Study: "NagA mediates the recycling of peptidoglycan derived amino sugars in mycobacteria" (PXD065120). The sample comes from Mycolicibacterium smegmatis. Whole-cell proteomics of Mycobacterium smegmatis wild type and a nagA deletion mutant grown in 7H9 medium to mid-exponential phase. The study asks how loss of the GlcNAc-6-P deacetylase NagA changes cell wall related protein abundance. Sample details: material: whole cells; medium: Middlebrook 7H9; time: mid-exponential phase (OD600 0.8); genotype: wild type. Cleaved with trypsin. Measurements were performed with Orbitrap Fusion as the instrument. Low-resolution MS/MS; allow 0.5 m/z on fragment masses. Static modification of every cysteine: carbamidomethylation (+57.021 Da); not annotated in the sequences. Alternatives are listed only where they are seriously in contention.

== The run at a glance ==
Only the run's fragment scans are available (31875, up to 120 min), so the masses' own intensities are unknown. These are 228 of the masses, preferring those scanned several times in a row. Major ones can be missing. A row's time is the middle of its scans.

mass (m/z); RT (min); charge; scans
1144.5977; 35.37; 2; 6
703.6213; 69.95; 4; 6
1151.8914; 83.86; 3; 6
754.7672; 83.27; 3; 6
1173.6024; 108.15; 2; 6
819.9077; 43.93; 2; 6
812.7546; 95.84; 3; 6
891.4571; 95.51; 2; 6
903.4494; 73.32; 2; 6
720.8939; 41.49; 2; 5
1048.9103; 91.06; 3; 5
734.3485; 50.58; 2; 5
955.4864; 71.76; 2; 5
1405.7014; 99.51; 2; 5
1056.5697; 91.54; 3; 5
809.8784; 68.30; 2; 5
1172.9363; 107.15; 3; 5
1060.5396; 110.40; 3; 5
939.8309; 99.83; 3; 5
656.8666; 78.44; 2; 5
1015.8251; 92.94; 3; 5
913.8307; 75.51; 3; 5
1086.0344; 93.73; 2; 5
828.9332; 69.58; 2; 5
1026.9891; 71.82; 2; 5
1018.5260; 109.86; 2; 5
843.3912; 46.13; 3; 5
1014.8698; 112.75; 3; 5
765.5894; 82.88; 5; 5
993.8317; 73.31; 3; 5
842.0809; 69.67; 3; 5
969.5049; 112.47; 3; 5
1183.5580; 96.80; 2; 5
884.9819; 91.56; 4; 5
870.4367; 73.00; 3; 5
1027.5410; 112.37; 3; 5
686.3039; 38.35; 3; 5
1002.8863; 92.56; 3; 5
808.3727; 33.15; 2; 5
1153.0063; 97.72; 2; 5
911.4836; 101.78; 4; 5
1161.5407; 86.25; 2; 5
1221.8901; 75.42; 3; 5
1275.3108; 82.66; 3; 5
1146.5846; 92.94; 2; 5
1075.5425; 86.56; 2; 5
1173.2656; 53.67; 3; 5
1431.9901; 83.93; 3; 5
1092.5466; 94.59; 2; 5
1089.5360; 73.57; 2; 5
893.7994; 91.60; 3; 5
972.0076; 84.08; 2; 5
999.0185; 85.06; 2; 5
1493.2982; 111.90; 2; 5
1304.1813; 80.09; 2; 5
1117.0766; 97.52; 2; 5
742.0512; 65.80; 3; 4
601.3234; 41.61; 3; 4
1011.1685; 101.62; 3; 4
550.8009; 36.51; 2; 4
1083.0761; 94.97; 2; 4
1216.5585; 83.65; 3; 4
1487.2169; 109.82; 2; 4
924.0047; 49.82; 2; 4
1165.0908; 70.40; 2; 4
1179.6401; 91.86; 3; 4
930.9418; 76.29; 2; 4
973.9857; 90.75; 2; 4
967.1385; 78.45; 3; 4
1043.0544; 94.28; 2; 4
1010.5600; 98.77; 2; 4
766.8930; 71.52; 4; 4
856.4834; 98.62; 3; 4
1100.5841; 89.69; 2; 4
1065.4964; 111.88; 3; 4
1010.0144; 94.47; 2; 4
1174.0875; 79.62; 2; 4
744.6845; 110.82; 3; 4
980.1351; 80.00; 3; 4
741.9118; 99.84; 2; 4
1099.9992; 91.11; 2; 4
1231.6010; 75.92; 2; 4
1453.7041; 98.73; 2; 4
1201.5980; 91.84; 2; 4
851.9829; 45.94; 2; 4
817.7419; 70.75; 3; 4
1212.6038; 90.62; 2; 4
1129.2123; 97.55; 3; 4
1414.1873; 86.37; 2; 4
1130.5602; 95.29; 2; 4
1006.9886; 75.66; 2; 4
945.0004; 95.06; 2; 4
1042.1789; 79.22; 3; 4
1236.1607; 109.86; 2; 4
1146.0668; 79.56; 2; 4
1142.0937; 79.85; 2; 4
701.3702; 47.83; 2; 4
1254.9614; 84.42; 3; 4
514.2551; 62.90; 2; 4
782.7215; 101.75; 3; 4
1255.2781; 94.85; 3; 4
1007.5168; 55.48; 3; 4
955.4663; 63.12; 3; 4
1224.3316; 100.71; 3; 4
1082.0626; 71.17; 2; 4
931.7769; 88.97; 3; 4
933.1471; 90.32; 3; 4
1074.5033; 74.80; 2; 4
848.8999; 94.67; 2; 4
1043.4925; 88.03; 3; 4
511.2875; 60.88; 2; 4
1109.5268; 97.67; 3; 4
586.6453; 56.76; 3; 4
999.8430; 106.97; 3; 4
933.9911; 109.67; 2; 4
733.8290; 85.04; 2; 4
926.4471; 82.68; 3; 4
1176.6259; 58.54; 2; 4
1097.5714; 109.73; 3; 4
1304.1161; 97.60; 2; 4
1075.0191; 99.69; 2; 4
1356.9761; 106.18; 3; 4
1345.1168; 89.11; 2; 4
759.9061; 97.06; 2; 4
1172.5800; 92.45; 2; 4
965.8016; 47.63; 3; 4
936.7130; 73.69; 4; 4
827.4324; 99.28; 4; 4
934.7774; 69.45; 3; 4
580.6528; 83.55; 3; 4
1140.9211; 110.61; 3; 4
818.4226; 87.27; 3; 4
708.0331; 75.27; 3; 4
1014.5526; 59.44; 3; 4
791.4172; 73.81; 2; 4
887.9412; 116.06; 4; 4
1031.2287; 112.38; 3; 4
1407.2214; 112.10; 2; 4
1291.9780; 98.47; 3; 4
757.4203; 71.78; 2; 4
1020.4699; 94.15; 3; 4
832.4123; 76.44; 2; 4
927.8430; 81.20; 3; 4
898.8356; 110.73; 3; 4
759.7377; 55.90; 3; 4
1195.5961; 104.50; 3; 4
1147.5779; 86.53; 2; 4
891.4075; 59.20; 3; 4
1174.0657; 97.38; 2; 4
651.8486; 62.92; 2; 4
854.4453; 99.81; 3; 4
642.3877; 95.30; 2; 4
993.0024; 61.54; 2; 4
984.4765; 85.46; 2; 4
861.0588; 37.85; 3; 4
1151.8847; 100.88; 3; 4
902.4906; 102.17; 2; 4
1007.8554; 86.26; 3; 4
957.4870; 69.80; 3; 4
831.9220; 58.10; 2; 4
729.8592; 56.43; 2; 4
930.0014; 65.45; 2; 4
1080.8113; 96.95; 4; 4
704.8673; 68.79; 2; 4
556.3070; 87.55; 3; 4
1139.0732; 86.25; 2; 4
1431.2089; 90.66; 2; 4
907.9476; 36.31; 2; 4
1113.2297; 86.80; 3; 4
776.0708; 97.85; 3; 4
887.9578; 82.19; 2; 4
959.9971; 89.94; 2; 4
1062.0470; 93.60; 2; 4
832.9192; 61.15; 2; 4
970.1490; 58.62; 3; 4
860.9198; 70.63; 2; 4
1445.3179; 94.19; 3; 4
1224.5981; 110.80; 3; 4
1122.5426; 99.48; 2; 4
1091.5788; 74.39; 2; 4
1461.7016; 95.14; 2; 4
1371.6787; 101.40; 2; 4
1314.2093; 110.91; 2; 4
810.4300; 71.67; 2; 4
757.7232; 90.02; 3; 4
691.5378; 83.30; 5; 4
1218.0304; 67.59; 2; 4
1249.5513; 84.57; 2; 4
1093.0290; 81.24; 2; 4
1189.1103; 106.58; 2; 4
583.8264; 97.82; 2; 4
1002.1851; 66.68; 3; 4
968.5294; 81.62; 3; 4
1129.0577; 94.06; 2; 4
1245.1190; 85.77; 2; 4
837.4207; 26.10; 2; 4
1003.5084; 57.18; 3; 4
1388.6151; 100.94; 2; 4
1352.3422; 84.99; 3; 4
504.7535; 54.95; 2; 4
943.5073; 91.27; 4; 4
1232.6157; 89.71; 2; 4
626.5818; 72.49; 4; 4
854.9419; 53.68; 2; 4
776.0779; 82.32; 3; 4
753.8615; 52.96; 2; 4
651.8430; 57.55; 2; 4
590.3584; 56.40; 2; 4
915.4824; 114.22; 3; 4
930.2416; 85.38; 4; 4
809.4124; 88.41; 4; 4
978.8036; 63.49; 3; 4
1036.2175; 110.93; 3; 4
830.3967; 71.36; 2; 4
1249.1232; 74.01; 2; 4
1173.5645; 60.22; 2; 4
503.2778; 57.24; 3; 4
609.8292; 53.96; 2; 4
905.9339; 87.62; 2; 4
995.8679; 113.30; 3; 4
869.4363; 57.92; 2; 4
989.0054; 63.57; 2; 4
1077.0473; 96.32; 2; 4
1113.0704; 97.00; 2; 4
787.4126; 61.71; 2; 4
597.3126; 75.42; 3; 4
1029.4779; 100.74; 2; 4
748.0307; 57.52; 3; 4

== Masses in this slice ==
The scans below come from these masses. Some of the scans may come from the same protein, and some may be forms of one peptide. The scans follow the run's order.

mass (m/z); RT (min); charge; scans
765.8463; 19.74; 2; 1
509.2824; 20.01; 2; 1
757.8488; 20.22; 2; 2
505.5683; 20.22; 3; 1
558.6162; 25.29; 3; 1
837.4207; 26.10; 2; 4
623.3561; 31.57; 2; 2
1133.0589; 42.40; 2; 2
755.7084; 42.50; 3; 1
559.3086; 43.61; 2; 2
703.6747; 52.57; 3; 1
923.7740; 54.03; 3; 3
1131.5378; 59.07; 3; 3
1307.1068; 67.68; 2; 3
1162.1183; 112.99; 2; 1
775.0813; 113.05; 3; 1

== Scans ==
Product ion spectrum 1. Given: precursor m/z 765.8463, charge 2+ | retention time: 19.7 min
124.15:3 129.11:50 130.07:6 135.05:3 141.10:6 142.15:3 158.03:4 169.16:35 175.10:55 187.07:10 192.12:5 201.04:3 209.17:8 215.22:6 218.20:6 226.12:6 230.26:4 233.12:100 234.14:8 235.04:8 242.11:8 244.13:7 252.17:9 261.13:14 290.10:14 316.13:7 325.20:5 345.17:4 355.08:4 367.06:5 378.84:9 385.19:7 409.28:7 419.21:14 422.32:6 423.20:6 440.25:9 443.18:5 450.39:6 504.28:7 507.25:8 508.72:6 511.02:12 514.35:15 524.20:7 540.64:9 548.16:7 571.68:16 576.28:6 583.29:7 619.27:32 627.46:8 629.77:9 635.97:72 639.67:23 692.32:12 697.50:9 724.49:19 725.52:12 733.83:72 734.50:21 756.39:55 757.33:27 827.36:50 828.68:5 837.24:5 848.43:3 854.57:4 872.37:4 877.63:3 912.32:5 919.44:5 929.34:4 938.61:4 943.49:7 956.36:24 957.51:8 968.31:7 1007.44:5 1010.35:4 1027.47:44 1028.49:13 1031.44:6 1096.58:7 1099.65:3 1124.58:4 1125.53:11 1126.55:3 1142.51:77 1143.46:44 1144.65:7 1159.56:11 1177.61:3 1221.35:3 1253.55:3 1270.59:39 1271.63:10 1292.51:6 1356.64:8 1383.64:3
Peaks accounted for: 175.10 (y1 +R) | 290.10 (y2 +D) | 419.21 (y3 +E) | 548.16 (y4 +E) | 619.27 (y5 +A) | 756.39 (y6 +H) | 378.84 (y6 2+) | 827.36 (y7 +A) | 956.36 (y8 +E) | 1027.47 (y9 +A) | 514.35 (y9 2+) | 1142.51 (y10 +D) | 571.68 (y10 2+) | 1270.59 (y11 +K) | 635.97 (y11 2+) | 1383.64 (y12 +I) | 692.32 (y12 2+) | 261.13 (b2 +M[+15.9949]I) | 504.28 (b4 +KD) | 912.32 (b8) | 1356.64 (b12) | 158.03 (y1-NH3) | 1010.35 (y9-NH3) | 1125.53 (y10-NH3) | 1253.55 (y11-NH3) | 233.12 (a2) | 957.51 (y8 iso1) | 1028.49 (y9 iso1) | 1126.55 (y10-NH3 iso1) | 1143.46 (y10 iso1) | 1271.63 (y11 iso1)
Candidate: M[+15.9949]IKDAEAHAEEDR
Reliability: almost certain
From: Chaperone protein DnaK (dnaK, A0QQC8)

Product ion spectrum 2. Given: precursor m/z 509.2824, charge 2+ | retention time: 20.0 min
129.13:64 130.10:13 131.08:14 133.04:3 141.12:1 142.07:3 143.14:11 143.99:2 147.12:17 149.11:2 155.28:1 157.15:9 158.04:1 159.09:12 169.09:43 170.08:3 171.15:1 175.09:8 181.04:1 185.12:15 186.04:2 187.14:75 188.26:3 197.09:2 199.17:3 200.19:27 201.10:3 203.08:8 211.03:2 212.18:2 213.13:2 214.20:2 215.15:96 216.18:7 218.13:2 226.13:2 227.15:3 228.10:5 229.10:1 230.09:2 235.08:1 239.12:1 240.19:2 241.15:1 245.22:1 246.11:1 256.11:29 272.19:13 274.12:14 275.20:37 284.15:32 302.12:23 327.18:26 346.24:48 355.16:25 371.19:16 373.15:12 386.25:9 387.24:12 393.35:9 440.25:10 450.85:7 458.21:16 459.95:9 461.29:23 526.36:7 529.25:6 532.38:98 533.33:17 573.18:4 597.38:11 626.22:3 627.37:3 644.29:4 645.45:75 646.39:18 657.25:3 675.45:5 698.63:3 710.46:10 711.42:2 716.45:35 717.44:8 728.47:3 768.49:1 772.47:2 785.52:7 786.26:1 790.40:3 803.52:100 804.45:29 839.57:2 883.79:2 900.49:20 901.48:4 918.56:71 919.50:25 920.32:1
Peaks accounted for: 147.12 (y1 +K) | 275.20 (y2 +K) | 346.24 (y3 +A) | 461.29 (y4 +D) | 532.38 (y5 +A) | 645.45 (y6 +I) | 716.45 (y7 +A) | 803.52 (y8 +S) | 918.56 (y9 +D) | 459.95 (y9 2+) | 215.15 (b2 +VD) | 302.12 (b3 +S) | 373.15 (b4 +A) | 129.13 (y1-H2O) | 627.37 (y6-H2O) | 785.52 (y8-H2O) | 900.49 (y9-H2O) | 197.09 (b2-H2O) | 284.15 (b3-H2O) | 355.16 (b4-H2O) | 187.14 (a2) | 274.12 (a3) | 533.33 (y5 iso1) | 646.39 (y6 iso1) | 717.44 (y7 iso1) | 804.45 (y8 iso1) | 919.50 (y9 iso1)
Candidate: VDSAIADAKK
Reliability: almost certain
From: Chaperone protein DnaK (dnaK, A0QQC8)

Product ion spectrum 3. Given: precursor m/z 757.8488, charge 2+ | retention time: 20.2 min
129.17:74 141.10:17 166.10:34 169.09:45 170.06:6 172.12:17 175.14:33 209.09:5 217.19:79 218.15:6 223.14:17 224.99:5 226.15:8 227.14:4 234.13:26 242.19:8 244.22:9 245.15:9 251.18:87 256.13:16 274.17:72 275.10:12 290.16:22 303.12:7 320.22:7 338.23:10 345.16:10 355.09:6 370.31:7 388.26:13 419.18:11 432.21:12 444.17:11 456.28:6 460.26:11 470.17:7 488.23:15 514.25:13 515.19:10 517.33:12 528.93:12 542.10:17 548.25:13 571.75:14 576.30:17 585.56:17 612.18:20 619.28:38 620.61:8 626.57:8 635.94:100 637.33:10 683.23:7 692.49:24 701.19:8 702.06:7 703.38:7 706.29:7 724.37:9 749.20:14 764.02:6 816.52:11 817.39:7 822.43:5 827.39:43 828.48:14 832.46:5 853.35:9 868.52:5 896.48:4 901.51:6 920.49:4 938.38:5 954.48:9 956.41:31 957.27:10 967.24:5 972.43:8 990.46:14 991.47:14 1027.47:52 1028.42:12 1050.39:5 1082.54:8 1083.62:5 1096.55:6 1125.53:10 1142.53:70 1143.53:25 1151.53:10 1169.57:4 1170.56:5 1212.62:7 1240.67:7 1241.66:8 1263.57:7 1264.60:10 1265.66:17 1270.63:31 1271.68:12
Compared with scan 1, this peptide measures about 16.00 Da lighter. The peaks in common include scan 1's y8, y9, y9 2+, y10, y10 2+, y11, y11 2+ and y12 2+. Moved by the same mass: scan 1's b2 to 245.15, b4 to 488.23, b8 to 896.48.
Peaks accounted for: 175.14 (y1 +R) | 290.16 (y2 +D) | 419.18 (y3 +E) | 548.25 (y4 +E) | 619.28 (y5 +A) | 827.39 (y7 +AH) | 956.41 (y8 +E) | 1027.47 (y9 +A) | 514.25 (y9 2+) | 1142.53 (y10 +D) | 571.75 (y10 2+) | 1270.63 (y11 +K) | 635.94 (y11 2+) | 692.49 (y12 2+ +I) | 245.15 (b2 +MI) | 488.23 (b4 +KD) | 896.48 (b8) | 1096.55 (b10 +AE) | 938.38 (y8-H2O) | 355.09 (b3-H2O) | 217.19 (a2) | 345.16 (a3) | 460.26 (a4) | 868.52 (a8) | 828.48 (y7 iso1) | 957.27 (y8 iso1) | 1028.42 (y9 iso1) | 1143.53 (y10 iso1) | 1271.68 (y11 iso1)
Candidate: MIKDAEAHAEEDR
Reliability: almost certain
From: Chaperone protein DnaK (dnaK, A0QQC8)

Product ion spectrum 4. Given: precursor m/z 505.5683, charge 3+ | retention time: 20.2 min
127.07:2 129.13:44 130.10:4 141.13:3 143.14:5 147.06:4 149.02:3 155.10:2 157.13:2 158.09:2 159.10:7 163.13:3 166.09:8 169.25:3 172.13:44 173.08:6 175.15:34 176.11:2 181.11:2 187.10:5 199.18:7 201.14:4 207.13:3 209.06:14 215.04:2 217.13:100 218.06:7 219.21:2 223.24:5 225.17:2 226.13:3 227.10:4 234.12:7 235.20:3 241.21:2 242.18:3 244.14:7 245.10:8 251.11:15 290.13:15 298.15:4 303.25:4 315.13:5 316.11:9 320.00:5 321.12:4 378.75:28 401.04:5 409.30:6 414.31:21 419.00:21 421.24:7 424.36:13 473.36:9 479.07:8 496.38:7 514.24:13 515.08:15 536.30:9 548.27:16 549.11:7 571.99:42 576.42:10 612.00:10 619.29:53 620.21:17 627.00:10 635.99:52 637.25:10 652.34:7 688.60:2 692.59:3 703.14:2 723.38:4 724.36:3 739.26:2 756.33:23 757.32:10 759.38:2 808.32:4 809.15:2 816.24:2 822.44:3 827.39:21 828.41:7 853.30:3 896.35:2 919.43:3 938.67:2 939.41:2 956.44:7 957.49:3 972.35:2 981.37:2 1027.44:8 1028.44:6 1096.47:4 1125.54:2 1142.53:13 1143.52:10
The same neutral mass as scan 3, in a different charge state and at about the same time. Shared peaks include scan 3's y5, y7, y8, y9, y9 2+, y10, y10 2+ and y11 2+.
Peaks accounted for: 175.15 (y1 +R) | 290.13 (y2 +D) | 548.27 (y4 +EE) | 619.29 (y5 +A) | 756.33 (y6 +H) | 378.75 (y6 2+) | 827.39 (y7 +A) | 414.31 (y7 2+) | 956.44 (y8 +E) | 1027.44 (y9 +A) | 514.24 (y9 2+) | 1142.53 (y10 +D) | 571.99 (y10 2+) | 635.99 (y11 2+ +K) | 424.36 (y11 3+) | 245.10 (b2 +MI) | 759.38 (b7) | 896.35 (b8 +H) | 1096.47 (b10 +AE) | 157.13 (y1-H2O) | 158.09 (y1-NH3) | 627.00 (y11-H2O 2+) | 227.10 (b2-H2O) | 217.13 (a2) | 549.11 (y4 iso1) | 620.21 (y5 iso1) | 757.32 (y6 iso1) | 828.41 (y7 iso1) | 957.49 (y8 iso1) | 1028.44 (y9 iso1) | 1143.52 (y10 iso1)
Candidate: MIKDAEAHAEEDR
Reliability: almost certain
From: Chaperone protein DnaK (dnaK, A0QQC8)

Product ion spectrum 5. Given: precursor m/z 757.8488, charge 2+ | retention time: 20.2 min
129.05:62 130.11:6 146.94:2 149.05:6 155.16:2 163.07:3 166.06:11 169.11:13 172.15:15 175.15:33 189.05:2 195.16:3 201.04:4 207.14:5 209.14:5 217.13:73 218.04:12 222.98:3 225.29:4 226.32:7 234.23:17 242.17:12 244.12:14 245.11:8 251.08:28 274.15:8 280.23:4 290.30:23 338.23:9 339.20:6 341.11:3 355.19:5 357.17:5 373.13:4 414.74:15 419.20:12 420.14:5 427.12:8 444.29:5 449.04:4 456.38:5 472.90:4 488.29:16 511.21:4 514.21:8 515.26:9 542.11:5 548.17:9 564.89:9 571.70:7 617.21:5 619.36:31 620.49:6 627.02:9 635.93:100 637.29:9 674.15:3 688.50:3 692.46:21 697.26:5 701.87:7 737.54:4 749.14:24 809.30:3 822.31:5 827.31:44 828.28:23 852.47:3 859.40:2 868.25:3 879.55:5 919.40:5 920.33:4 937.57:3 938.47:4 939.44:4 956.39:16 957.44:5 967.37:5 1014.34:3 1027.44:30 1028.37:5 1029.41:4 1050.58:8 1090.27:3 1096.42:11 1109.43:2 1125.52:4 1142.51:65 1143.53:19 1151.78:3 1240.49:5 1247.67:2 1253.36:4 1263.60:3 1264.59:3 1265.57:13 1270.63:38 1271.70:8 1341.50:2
Same precursor as scan 3 and at about the same time. The peaks in common include scan 3's y7, y8, y9, y9 2+, y10, y11, y11 2+ and y12 2+.
Peaks accounted for: 175.15 (y1 +R) | 290.30 (y2 +D) | 419.20 (y3 +E) | 548.17 (y4 +E) | 619.36 (y5 +A) | 827.31 (y7 +AH) | 956.39 (y8 +E) | 1027.44 (y9 +A) | 514.21 (y9 2+) | 1142.51 (y10 +D) | 1270.63 (y11 +K) | 635.93 (y11 2+) | 692.46 (y12 2+ +I) | 488.29 (b4) | 688.50 (b6 +AE) | 1096.42 (b10) | 809.30 (y7-H2O) | 938.47 (y8-H2O) | 1125.52 (y10-NH3) | 627.02 (y11-H2O 2+) | 355.19 (b3-H2O) | 217.13 (a2) | 749.14 (p-H2O 2+) | 620.49 (y5 iso1) | 828.28 (y7 iso1) | 957.44 (y8 iso1) | 1028.37 (y9 iso1) | 1143.53 (y10 iso1) | 1271.70 (y11 iso1)
Candidate: MIKDAEAHAEEDR
Reliability: almost certain
From: Chaperone protein DnaK (dnaK, A0QQC8)

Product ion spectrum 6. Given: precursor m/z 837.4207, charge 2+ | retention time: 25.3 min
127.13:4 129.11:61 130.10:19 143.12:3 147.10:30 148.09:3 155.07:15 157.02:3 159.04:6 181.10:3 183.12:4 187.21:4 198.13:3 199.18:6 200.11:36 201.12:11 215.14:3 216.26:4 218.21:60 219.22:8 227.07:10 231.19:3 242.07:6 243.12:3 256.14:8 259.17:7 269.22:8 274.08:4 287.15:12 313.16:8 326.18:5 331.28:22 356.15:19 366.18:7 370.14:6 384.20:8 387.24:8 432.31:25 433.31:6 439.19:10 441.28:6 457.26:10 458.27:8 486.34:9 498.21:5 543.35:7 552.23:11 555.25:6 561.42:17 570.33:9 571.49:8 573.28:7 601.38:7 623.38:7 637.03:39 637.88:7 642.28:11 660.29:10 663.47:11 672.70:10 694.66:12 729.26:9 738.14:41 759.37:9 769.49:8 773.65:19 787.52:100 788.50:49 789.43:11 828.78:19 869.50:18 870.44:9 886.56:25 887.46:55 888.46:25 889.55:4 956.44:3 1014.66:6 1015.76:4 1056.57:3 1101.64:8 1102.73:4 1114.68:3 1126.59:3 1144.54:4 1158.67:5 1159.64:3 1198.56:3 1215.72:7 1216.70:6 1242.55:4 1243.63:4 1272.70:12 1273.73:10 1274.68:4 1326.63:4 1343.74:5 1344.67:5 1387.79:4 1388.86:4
Peaks accounted for: 147.10 (y1 +K) | 218.21 (y2 +A) | 331.28 (y3 +L) | 432.31 (y4 +T) | 561.42 (y5 +E) | 787.52 (y7 +PE) | 886.56 (y8 +V) | 1014.66 (y9 +K) | 1101.64 (y10 +S) | 1158.67 (y11 +G) | 1215.72 (y12 +G) | 1272.70 (y13 +G) | 637.03 (y13 2+) | 1387.79 (y14 +D) | 694.66 (y14 2+) | 738.14 (y15 2+ +S) | 773.65 (y16 2+ +A) | 129.11 (b2 +GA) | 200.11 (b3 +A) | 287.15 (b4 +S) | 573.28 (b8) | 660.29 (b9 +S) | 887.46 (b11 +KV) | 1242.55 (b14 +PEE) | 1343.74 (b15 +T) | 543.35 (y5-H2O) | 769.49 (y7-H2O) | 269.22 (b4-H2O) | 384.20 (b5-H2O) | 441.28 (b6-H2O) | 498.21 (b7-H2O) | 555.25 (b8-H2O) | 642.28 (b9-H2O) | 1326.63 (b15-NH3) | 259.17 (a4) | 869.50 (b11-H2O or y8-NH3) | 828.78 (p-H2O 2+) | 433.31 (y4 iso1) | 788.50 (y7 iso1) | 888.46 (b11 iso1) | 1015.76 (y9 iso1) | 1102.73 (y10 iso1) | 1159.64 (y11 iso1) | 1216.70 (y12 iso1) | 1273.73 (y13 iso1) | 1344.67 (b15 iso1) | 1388.86 (y14 iso1)
Candidate: GAASDGGGSKVPEETLAK
Reliability: almost certain
From: Chaperone protein DnaK (dnaK, A0QQC8)

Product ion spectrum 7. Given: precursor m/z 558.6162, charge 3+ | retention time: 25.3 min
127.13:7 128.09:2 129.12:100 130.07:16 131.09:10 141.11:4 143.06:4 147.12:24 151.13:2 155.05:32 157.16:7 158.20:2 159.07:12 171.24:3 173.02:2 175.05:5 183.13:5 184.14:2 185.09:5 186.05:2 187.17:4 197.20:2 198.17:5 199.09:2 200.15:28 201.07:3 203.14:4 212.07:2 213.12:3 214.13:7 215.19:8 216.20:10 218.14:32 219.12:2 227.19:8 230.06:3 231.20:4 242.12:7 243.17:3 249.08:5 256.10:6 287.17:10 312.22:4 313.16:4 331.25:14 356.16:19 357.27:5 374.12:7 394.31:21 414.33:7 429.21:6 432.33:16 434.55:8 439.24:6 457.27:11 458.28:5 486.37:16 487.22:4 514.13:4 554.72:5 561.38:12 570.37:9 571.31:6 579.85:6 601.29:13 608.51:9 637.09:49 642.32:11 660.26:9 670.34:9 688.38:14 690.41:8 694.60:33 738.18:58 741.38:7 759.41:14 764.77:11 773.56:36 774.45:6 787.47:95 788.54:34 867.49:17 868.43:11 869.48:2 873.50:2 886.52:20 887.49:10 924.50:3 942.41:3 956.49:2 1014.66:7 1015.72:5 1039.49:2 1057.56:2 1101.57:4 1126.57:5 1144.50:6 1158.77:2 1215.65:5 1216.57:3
The same neutral mass as scan 6, at another charge and at about the same time. Shared peaks include scan 6's y9, y10, y11, y12, y13 2+, y14 2+, y15 2+ and y16 2+.
Peaks accounted for: 147.12 (y1 +K) | 218.14 (y2 +A) | 331.25 (y3 +L) | 432.33 (y4 +T) | 561.38 (y5 +E) | 690.41 (y6 +E) | 787.47 (y7 +P) | 394.31 (y7 2+) | 886.52 (y8 +V) | 1014.66 (y9 +K) | 1101.57 (y10 +S) | 1158.77 (y11 +G) | 579.85 (y11 2+) | 1215.65 (y12 +G) | 608.51 (y12 2+) | 637.09 (y13 2+ +G) | 694.60 (y14 2+ +D) | 738.18 (y15 2+ +S) | 773.56 (y16 2+ +A) | 129.12 (b2 +GA) | 200.15 (b3 +A) | 287.17 (b4 +S) | 660.26 (b9) | 414.33 (y4-H2O) | 642.32 (b9-H2O) | 788.54 (y7 iso1) | 1015.72 (y9 iso1) | 1216.57 (y12 iso1)
Candidate: GAASDGGGSKVPEETLAK
Reliability: almost certain
From: Chaperone protein DnaK (dnaK, A0QQC8)

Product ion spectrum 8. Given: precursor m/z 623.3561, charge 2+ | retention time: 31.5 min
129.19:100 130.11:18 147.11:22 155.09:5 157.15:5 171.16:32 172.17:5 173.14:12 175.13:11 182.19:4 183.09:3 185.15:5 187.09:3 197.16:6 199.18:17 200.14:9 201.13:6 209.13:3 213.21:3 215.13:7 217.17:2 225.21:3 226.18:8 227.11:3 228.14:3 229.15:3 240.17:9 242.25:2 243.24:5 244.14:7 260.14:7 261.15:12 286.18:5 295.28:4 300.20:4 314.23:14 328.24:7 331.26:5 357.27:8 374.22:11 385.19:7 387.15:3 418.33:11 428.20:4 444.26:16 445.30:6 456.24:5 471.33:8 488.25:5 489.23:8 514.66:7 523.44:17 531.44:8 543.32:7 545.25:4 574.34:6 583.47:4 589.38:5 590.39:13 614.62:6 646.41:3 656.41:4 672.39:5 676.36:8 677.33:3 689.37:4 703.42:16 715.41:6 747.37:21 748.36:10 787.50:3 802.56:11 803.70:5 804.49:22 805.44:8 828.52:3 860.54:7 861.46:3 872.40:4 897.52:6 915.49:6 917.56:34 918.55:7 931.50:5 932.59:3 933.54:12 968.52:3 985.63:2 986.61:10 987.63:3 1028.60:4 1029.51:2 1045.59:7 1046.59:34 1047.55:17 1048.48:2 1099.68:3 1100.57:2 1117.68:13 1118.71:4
Peaks accounted for: 147.11 (y1 +K) | 331.26 (y3 +AI) | 418.33 (y4 +S) | 531.44 (y5 +I) | 646.41 (y6 +D) | 747.37 (y7 +T) | 374.22 (y7 2+) | 804.49 (y8 +G) | 933.54 (y9 +E) | 1046.59 (y10 +L) | 1117.68 (y11 +A) | 200.14 (b2 +KA) | 715.41 (b7) | 828.52 (b8 +I) | 986.61 (b10 +SA) | 129.19 (y1-H2O) | 242.25 (y2-H2O) | 243.24 (y2-NH3) | 314.23 (y3-NH3) | 787.50 (y8-NH3) | 1028.60 (y10-H2O) | 182.19 (b2-H2O) | 295.28 (b3-H2O) | 897.52 (b9-H2O) | 968.52 (b10-H2O) | 471.33 (a5) | 748.36 (y7 iso1) | 805.44 (y8 iso1) | 987.63 (b10 iso1) | 1047.55 (y10 iso1) | 1118.71 (y11 iso1)
Candidate: KALEGTDISAIK
Reliability: almost certain
From: Chaperone protein DnaK (dnaK, A0QQC8)

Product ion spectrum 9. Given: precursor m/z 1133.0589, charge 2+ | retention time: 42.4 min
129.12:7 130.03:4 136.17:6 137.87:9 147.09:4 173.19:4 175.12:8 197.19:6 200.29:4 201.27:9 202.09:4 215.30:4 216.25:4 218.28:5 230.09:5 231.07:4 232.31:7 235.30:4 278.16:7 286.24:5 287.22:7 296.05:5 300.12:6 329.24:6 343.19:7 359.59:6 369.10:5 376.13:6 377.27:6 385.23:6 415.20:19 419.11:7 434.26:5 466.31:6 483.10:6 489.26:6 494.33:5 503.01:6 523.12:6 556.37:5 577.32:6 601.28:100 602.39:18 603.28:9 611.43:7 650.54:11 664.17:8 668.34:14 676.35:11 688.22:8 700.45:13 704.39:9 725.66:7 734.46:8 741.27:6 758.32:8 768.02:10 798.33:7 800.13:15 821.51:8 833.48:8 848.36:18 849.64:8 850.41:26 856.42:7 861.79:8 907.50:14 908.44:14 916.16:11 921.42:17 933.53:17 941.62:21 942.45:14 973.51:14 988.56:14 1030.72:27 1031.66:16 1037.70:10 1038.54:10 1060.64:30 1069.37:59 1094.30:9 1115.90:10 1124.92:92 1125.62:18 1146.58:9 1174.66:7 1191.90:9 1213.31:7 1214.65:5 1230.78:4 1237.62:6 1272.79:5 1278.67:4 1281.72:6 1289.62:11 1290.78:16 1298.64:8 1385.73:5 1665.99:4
Peaks accounted for: 147.09 (y1 +K) | 668.34 (y5) | 286.24 (b2 +RE) | 415.20 (b3 +E) | 601.28 (b5 +AD) | 700.45 (b6 +V) | 856.42 (b7 +R) | 1298.64 (b11) | 1385.73 (b12 +S) | 1278.67 (y11-NH3) | 1281.72 (b11-NH3) | 1124.92 (p-NH3 2+) | 136.17 (immonium Y) | 602.39 (b5 iso1)
Candidate: REEADVRNQAESLVYQTEK
Reliability: almost certain
From: Chaperone protein DnaK (dnaK, A0QQC8)

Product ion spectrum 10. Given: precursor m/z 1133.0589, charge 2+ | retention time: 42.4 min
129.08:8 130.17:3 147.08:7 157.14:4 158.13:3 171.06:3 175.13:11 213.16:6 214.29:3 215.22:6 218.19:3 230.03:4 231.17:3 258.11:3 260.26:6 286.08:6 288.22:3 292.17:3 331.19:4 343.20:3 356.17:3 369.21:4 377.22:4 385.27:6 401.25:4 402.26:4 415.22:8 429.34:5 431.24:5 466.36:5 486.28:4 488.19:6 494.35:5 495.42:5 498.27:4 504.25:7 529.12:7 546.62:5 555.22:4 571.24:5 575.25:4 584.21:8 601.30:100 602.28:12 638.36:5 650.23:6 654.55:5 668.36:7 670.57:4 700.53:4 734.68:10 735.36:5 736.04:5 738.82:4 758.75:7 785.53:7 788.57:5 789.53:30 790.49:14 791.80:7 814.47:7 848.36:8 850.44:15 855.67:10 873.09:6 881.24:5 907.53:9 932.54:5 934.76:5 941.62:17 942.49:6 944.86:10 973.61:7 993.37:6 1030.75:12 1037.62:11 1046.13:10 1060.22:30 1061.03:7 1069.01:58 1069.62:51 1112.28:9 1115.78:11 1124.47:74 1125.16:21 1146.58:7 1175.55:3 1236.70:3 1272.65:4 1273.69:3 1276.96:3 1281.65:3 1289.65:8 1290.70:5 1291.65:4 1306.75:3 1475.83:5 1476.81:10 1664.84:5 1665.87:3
Same precursor as scan 9 and at about the same time. Recurring here: that scan's b2, b3, b5, b6, y1 and y5.
Peaks accounted for: 147.08 (y1 +K) | 377.22 (y3 +TE) | 668.36 (y5 +YQ) | 1664.84 (y14) | 286.08 (b2 +RE) | 415.22 (b3 +E) | 486.28 (b4 +A) | 601.30 (b5 +D) | 700.53 (b6 +V) | 944.86 (b16 2+) | 1060.22 (b18 2+ +TE) | 488.19 (y4-NH3) | 1046.13 (y18-H2O 2+) | 584.21 (b5-NH3) | 1281.65 (b11-NH3) | 129.08 (a1 or y1-H2O) | 1124.47 (p-H2O 2+) | 602.28 (b5 iso1) | 1665.87 (y14 iso1)
Candidate: REEADVRNQAESLVYQTEK
Reliability: almost certain
From: Chaperone protein DnaK (dnaK, A0QQC8)

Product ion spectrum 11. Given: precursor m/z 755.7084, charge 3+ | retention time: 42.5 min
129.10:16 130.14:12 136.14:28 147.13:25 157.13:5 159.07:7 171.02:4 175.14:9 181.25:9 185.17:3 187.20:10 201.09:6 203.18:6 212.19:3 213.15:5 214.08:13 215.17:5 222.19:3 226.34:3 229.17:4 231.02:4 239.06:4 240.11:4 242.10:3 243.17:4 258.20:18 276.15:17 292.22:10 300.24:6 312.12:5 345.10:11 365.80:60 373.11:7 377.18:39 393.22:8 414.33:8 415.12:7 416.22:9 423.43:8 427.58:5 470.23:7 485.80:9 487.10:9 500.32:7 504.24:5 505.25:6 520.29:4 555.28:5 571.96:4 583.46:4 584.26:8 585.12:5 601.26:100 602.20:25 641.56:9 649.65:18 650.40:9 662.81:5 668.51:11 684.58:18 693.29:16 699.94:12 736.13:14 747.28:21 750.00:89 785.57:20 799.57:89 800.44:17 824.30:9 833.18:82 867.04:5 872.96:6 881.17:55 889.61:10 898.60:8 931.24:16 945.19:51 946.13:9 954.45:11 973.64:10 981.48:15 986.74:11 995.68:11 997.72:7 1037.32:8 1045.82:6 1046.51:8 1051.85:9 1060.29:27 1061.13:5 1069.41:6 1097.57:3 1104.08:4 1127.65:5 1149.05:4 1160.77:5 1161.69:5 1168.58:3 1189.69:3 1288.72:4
The same neutral mass as scan 9, at another charge and at about the same time. Shared peaks include that scan's b5, y1 and y5.
Peaks accounted for: 147.13 (y1 +K) | 276.15 (y2 +E) | 377.18 (y3 +T) | 505.25 (y4 +Q) | 668.51 (y5 +Y) | 833.18 (y14 2+) | 601.26 (b5) | 485.80 (b8 2+ +VRN) | 649.65 (b11 2+ +QAE) | 693.29 (b12 2+ +S) | 799.57 (b14 2+ +LV) | 881.17 (b15 2+ +Y) | 945.19 (b16 2+ +Q) | 995.68 (b17 2+ +T) | 1060.29 (b18 2+ +E) | 129.10 (a1 or y1-H2O) | 258.20 (a2 or y2-H2O) | 584.26 (y10 2+ or b5-NH3) | 136.14 (immonium Y) | 602.20 (b5 iso1)
Candidate: REEADVRNQAESLVYQTEK
Reliability: almost certain
From: Chaperone protein DnaK (dnaK, A0QQC8)

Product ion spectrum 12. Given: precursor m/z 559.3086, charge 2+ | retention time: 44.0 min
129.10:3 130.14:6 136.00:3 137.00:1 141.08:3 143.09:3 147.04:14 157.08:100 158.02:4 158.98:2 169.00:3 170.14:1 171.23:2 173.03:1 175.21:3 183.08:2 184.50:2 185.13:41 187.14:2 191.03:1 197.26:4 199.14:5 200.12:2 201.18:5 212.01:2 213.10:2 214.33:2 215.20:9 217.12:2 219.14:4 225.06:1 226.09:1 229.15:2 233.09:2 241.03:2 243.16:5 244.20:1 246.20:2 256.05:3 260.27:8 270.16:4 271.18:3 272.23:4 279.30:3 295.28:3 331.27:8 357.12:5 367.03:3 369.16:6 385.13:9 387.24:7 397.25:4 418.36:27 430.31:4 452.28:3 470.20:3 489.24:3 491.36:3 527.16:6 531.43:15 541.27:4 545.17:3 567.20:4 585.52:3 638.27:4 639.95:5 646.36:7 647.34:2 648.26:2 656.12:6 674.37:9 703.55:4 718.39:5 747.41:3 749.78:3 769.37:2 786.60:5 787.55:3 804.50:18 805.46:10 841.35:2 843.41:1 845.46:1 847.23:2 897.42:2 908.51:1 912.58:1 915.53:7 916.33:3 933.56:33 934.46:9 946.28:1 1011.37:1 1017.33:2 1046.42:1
Compared with scan 8, the neutral mass is about 128.10 Da lighter. The peaks in common include that scan's y1, y3, y4, y5, y6, y7, y8 and y9.
Peaks accounted for: 147.04 (y1 +K) | 260.27 (y2 +I) | 331.27 (y3 +A) | 418.36 (y4 +S) | 531.43 (y5 +I) | 646.36 (y6 +D) | 747.41 (y7 +T) | 804.50 (y8 +G) | 933.56 (y9 +E) | 185.13 (b2 +AL) | 130.14 (y1-NH3) | 915.53 (y9-H2O) | 769.37 (b8-H2O) | 157.08 (a2) | 647.34 (y6 iso1) | 805.46 (y8 iso1) | 934.46 (y9 iso1)
Candidate: ALEGTDISAIK
Reliability: almost certain
From: Chaperone protein DnaK (dnaK, A0QQC8)

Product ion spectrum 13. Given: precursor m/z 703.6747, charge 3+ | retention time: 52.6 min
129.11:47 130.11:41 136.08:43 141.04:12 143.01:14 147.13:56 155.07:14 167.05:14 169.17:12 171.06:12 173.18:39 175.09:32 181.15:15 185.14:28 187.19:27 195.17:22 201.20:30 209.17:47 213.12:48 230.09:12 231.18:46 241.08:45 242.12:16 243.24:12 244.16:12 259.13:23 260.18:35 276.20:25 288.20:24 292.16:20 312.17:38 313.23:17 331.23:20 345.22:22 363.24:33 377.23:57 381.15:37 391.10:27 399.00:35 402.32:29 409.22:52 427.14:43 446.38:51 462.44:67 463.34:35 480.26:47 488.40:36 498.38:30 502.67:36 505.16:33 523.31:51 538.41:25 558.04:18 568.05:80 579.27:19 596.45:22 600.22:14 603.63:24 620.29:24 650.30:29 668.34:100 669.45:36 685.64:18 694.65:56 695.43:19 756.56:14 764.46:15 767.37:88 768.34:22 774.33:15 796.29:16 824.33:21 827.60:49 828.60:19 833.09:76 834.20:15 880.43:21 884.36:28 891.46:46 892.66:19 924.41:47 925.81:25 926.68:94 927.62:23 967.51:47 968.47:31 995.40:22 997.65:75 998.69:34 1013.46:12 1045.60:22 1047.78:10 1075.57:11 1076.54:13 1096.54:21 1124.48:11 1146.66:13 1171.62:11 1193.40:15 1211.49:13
Against scan 9, the neutral mass is about 156.10 Da lighter. Shared peaks include scan 9's y1 and y5. Shifted by that mass: scan 9's b3 to 259.13 (b2 here).
Peaks accounted for: 147.13 (y1 +K) | 276.20 (y2 +E) | 377.23 (y3 +T) | 505.16 (y4 +Q) | 668.34 (y5 +Y) | 767.37 (y6 +V) | 880.43 (y7 +L) | 967.51 (y8 +S) | 1096.54 (y9 +E) | 833.09 (y14 2+) | 259.13 (b2 +EE) | 1013.46 (b9) | 129.11 (y1-H2O) | 650.30 (y5-H2O) | 241.08 (b2-H2O) | 312.17 (b3-H2O) | 427.14 (b4-H2O) | 924.41 (b8-H2O) | 1124.48 (b10-H2O) | 1211.49 (b11-H2O) | 231.18 (a2) | 136.08 (immonium Y) | 669.45 (y5 iso1) | 768.34 (y6 iso1) | 968.47 (y8 iso1)
Candidate: EEADVRNQAESLVYQTEK
Reliability: almost certain
From: Chaperone protein DnaK (dnaK, A0QQC8)

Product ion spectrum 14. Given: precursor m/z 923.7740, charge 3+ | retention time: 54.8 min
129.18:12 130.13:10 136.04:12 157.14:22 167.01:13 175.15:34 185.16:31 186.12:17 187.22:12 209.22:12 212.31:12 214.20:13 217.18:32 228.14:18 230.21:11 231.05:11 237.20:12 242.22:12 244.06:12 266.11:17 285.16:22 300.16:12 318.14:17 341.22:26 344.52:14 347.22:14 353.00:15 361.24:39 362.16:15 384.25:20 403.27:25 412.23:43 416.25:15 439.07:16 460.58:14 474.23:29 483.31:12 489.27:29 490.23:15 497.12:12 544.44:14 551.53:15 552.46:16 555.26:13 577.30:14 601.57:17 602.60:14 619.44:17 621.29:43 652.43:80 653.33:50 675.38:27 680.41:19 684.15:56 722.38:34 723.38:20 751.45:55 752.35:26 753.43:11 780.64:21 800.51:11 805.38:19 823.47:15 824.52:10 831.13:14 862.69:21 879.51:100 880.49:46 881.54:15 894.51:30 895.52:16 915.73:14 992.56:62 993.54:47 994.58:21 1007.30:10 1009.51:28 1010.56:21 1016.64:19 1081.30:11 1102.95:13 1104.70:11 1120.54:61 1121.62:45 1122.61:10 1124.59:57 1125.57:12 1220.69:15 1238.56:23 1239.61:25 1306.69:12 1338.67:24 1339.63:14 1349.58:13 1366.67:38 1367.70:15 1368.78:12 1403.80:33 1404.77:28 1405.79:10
Peaks accounted for: 175.15 (y1 +R) | 361.24 (y3 +GE) | 489.27 (y4 +Q) | 652.43 (y5 +Y) | 751.45 (y6 +V) | 879.51 (y7 +Q) | 992.56 (y8 +I) | 1120.54 (y9 +Q) | 1306.69 (y11 +SV) | 1403.80 (y12 +P) | 474.23 (b4) | 621.29 (b5 +F) | 722.38 (b6 +T) | 412.23 (b7 2+ +T) | 894.51 (b8 +A) | 1009.51 (b9 +D) | 1124.59 (b10 +D) | 1238.56 (b11 +N) | 1366.67 (b12 +Q) | 684.15 (b12 2+) | 157.14 (y1-H2O) | 129.18 (a1) | 823.47 (b7 or y14 2+) | 136.04 (immonium Y) | 723.38 (b6 iso1) | 752.35 (y6 iso1) | 880.49 (y7 iso1) | 895.52 (b8 iso1) | 993.54 (y8 iso1) | 1010.56 (b9 iso1) | 1121.62 (y9 iso1) | 1125.57 (b10 iso1) | 1367.70 (b12 iso1) | 1404.77 (y12 iso1)
Candidate: RSETFTTADDNQPSVQIQVYQGER
Reliability: almost certain
From: Chaperone protein DnaK (dnaK, A0QQC8)

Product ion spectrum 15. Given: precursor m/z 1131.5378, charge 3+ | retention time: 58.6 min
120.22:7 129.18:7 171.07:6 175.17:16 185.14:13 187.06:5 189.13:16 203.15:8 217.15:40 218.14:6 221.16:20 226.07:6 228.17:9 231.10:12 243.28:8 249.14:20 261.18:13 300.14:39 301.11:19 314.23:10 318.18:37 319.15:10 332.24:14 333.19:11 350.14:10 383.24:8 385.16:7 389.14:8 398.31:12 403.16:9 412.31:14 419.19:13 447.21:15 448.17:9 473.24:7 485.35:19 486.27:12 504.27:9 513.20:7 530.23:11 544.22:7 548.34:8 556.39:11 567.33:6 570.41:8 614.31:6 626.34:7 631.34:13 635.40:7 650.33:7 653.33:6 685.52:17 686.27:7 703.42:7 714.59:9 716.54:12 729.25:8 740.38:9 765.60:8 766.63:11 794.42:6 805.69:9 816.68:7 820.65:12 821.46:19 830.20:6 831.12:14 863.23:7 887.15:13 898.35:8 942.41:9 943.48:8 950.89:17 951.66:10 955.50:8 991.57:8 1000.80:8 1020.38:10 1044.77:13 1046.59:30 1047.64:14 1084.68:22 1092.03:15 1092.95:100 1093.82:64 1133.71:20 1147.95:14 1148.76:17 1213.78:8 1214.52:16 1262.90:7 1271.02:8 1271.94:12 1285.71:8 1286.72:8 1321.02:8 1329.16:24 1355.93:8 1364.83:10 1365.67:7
Peaks accounted for: 261.18 (y2 +NK) | 398.31 (y3 +H) | 485.35 (y4 +S) | 556.39 (y5 +A) | 716.54 (y12 2+) | 830.20 (y14 2+ +QV) | 950.89 (y16 2+ +QI) | 1092.03 (y19 2+ +PSV) | 1271.02 (y22 2+ +DNQ) | 217.15 (b2 +SE) | 318.18 (b3 +T) | 129.18 (y1-H2O) | 300.14 (b3-H2O) | 447.21 (b4-H2O) | 548.34 (b5-H2O) | 189.13 (a2) | 120.22 (immonium F)
Candidate: SETFTTADDNQPSVQIQVYQGEREIASHNK
Reliability: highly likely
From: Chaperone protein DnaK (dnaK, A0QQC8)

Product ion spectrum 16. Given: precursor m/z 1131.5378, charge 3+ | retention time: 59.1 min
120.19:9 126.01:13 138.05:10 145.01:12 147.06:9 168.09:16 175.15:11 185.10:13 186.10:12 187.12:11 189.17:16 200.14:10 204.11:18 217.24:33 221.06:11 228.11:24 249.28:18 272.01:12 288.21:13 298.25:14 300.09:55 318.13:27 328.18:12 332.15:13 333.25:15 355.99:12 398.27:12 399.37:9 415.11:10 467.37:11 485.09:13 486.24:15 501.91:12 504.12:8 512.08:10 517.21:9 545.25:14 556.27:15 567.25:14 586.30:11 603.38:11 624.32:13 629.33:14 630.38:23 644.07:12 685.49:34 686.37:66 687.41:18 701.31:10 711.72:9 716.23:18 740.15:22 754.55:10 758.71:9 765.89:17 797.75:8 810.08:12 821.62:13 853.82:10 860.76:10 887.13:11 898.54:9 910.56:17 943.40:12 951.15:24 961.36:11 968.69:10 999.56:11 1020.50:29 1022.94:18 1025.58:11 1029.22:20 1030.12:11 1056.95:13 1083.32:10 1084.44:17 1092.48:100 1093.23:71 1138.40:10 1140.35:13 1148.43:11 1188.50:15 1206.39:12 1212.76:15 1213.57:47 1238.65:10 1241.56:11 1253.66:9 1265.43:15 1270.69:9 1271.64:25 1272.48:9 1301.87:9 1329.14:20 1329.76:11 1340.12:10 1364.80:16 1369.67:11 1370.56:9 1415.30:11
The same precursor as scan 15 and at about the same time. Shared peaks include scan 15's b2, b3, y3, y5, y19 2+ and y22 2+.
Peaks accounted for: 147.06 (y1 +K) | 398.27 (y3 +HN) | 556.27 (y5 +AS) | 1092.48 (y19 2+) | 1213.57 (y21 2+ +NQ) | 1270.69 (y22 2+ +D) | 217.24 (b2 +SE) | 318.13 (b3 +T) | 300.09 (b3-H2O) | 189.17 (a2) | 120.19 (immonium F)
Candidate: SETFTTADDNQPSVQIQVYQGEREIASHNK
Reliability: almost certain
From: Chaperone protein DnaK (dnaK, A0QQC8)

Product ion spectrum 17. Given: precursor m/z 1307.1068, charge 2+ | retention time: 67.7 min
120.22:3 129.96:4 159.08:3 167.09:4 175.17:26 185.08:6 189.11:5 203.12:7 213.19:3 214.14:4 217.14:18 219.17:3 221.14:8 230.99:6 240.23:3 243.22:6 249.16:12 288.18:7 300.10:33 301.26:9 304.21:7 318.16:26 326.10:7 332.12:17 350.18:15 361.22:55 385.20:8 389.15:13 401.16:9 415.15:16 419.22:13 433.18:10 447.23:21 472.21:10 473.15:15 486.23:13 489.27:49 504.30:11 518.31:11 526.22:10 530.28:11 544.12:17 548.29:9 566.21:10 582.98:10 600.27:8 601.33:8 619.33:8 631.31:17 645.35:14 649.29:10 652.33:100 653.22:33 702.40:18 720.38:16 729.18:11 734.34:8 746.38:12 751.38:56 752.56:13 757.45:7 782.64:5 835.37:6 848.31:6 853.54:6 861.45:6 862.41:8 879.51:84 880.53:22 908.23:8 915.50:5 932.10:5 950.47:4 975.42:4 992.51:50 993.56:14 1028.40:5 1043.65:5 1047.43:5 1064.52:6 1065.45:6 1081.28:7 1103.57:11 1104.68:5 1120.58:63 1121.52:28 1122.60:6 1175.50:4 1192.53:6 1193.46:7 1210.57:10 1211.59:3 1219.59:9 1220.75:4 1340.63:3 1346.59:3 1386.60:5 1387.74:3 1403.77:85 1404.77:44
Against scan 14, this peptide measures about 156.10 Da lighter. Shared peaks include that scan's y3, y4, y5, y6, y7, y8, y9 and y12. Shifted by that mass: scan 14's b4 to 318.16 (b3 here), b6 to 566.21 (b5 here), b12 to 1210.57 (b11 here).
Peaks accounted for: 175.17 (y1 +R) | 304.21 (y2 +E) | 361.22 (y3 +G) | 489.27 (y4 +Q) | 652.33 (y5 +Y) | 751.38 (y6 +V) | 879.51 (y7 +Q) | 992.51 (y8 +I) | 1120.58 (y9 +Q) | 1219.59 (y10 +V) | 1403.77 (y12 +PS) | 702.40 (y12 2+) | 217.14 (b2 +SE) | 318.16 (b3 +T) | 566.21 (b5 +FT) | 1210.57 (b11) | 472.21 (y4-NH3) | 734.34 (y6-NH3) | 861.45 (y7-H2O) | 862.41 (y7-NH3) | 975.42 (y8-NH3) | 1103.57 (y9-NH3) | 300.10 (b3-H2O) | 447.23 (b4-H2O) | 548.29 (b5-H2O) | 649.29 (b6-H2O) | 720.38 (b7-H2O) | 835.37 (b8-H2O) | 950.47 (b9-H2O) | 1064.52 (b10-H2O) | 1192.53 (b11-H2O) | 1193.46 (b11-NH3) | 189.11 (a2) | 120.22 (immonium F) | 653.22 (y5 iso1) | 752.56 (y6 iso1) | 880.53 (y7 iso1) | 993.56 (y8 iso1) | 1104.68 (y9-NH3 iso1) | 1121.52 (y9 iso1) | 1211.59 (b11 iso1) | 1220.75 (y10 iso1) | 1404.77 (y12 iso1)
Candidate: SETFTTADDNQPSVQIQVYQGER
Reliability: almost certain
From: Chaperone protein DnaK (dnaK, A0QQC8)

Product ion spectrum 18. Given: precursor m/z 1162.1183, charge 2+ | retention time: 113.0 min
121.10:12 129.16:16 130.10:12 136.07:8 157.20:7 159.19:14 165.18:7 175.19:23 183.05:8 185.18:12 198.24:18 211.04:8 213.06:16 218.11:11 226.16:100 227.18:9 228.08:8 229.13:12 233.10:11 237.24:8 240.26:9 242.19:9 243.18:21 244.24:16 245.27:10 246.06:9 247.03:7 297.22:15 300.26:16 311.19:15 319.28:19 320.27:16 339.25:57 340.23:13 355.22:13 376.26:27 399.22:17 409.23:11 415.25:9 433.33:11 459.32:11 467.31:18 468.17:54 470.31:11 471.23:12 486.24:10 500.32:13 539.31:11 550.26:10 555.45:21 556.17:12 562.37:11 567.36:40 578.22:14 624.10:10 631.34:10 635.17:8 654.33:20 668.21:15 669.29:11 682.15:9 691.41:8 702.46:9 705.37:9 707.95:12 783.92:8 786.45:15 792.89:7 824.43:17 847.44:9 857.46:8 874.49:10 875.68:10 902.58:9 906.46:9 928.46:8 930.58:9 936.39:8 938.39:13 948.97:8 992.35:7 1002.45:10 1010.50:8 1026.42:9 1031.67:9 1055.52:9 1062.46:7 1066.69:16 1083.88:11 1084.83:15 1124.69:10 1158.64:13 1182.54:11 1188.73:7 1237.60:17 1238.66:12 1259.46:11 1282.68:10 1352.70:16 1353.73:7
Peaks accounted for: 218.11 (y2 +AK) | 319.28 (y3 +T) | 555.45 (y5 +HV) | 654.33 (y6 +V) | 938.39 (y9 +NGI) | 1124.69 (y11 +DA) | 1237.60 (y12 +I) | 1352.70 (y13 +D) | 157.20 (b2 +GV) | 992.35 (y10-NH3) | 705.37 (b7-H2O) | 1182.54 (b11-NH3) | 226.16 (a3) | 467.31 (a5) | 129.16 (a2 or y1-H2O) | 824.43 (b8 or y8) | 1238.66 (y12 iso1) | 1353.73 (y13 iso1)
Candidate: GVPQIEVTFDIDANGIVHVTAK
Reliability: almost certain
From: Chaperone protein DnaK (dnaK, A0QQC8)

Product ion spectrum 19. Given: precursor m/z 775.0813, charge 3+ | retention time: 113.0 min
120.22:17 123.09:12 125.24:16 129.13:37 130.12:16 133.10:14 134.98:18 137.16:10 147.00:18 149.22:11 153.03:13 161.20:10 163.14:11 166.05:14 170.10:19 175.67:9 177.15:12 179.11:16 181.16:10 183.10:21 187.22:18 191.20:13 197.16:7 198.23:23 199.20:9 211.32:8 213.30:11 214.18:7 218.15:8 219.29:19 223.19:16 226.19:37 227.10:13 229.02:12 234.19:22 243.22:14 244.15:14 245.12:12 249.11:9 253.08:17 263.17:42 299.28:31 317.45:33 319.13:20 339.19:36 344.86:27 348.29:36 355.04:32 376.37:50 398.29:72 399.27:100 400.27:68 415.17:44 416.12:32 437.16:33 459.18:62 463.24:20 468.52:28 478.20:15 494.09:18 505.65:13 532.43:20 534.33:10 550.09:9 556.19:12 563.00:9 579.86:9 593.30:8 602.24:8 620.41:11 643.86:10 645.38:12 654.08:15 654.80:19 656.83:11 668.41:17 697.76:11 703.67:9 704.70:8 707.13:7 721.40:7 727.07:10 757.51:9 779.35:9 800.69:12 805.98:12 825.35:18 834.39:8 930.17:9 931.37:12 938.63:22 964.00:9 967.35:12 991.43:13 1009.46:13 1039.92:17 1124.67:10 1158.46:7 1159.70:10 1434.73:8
Same neutral mass as scan 18, in a different charge state and at about the same time. Recurring here: that scan's y2, y3, y9 and y11.
Peaks accounted for: 147.00 (y1 +K) | 218.15 (y2 +A) | 319.13 (y3 +T) | 938.63 (y9) | 1009.46 (y10 +A) | 1124.67 (y11 +D) | 563.00 (y11 2+) | 478.20 (b5-NH3) | 226.19 (a3) | 129.13 (a2 or y1-H2O) | 120.22 (immonium F)
Candidate: GVPQIEVTFDIDANGIVHVTAK
Reliability: highly likely
From: Chaperone protein DnaK (dnaK, A0QQC8)

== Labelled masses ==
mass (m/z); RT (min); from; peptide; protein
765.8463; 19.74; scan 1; M[+15.9949]IKDAEAHAEEDR; dnaK
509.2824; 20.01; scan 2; VDSAIADAKK; dnaK
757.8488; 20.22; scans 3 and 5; MIKDAEAHAEEDR; dnaK
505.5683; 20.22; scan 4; MIKDAEAHAEEDR; dnaK
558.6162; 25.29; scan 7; GAASDGGGSKVPEETLAK; dnaK
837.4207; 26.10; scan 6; GAASDGGGSKVPEETLAK; dnaK
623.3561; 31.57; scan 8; KALEGTDISAIK; dnaK
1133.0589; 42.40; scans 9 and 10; REEADVRNQAESLVYQTEK; dnaK
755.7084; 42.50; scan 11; REEADVRNQAESLVYQTEK; dnaK
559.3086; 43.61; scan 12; ALEGTDISAIK; dnaK
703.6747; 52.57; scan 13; EEADVRNQAESLVYQTEK; dnaK
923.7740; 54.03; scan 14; RSETFTTADDNQPSVQIQVYQGER; dnaK
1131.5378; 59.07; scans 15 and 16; SETFTTADDNQPSVQIQVYQGEREIASHNK; dnaK
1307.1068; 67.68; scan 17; SETFTTADDNQPSVQIQVYQGER; dnaK
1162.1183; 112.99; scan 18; GVPQIEVTFDIDANGIVHVTAK; dnaK
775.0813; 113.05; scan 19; GVPQIEVTFDIDANGIVHVTAK; dnaK

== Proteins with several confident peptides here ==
- Scans 1, 2, 3, 4, 5, 6, 7, 8, 9, 10, 11, 12, 13, 14, 15, 16, 17, 18 and 19: 11 peptides of Chaperone protein DnaK (dnaK, A0QQC8). These scans cover residues 396-426, 442-463, 489-501, 504-522 and 529-567 of its 622 residues.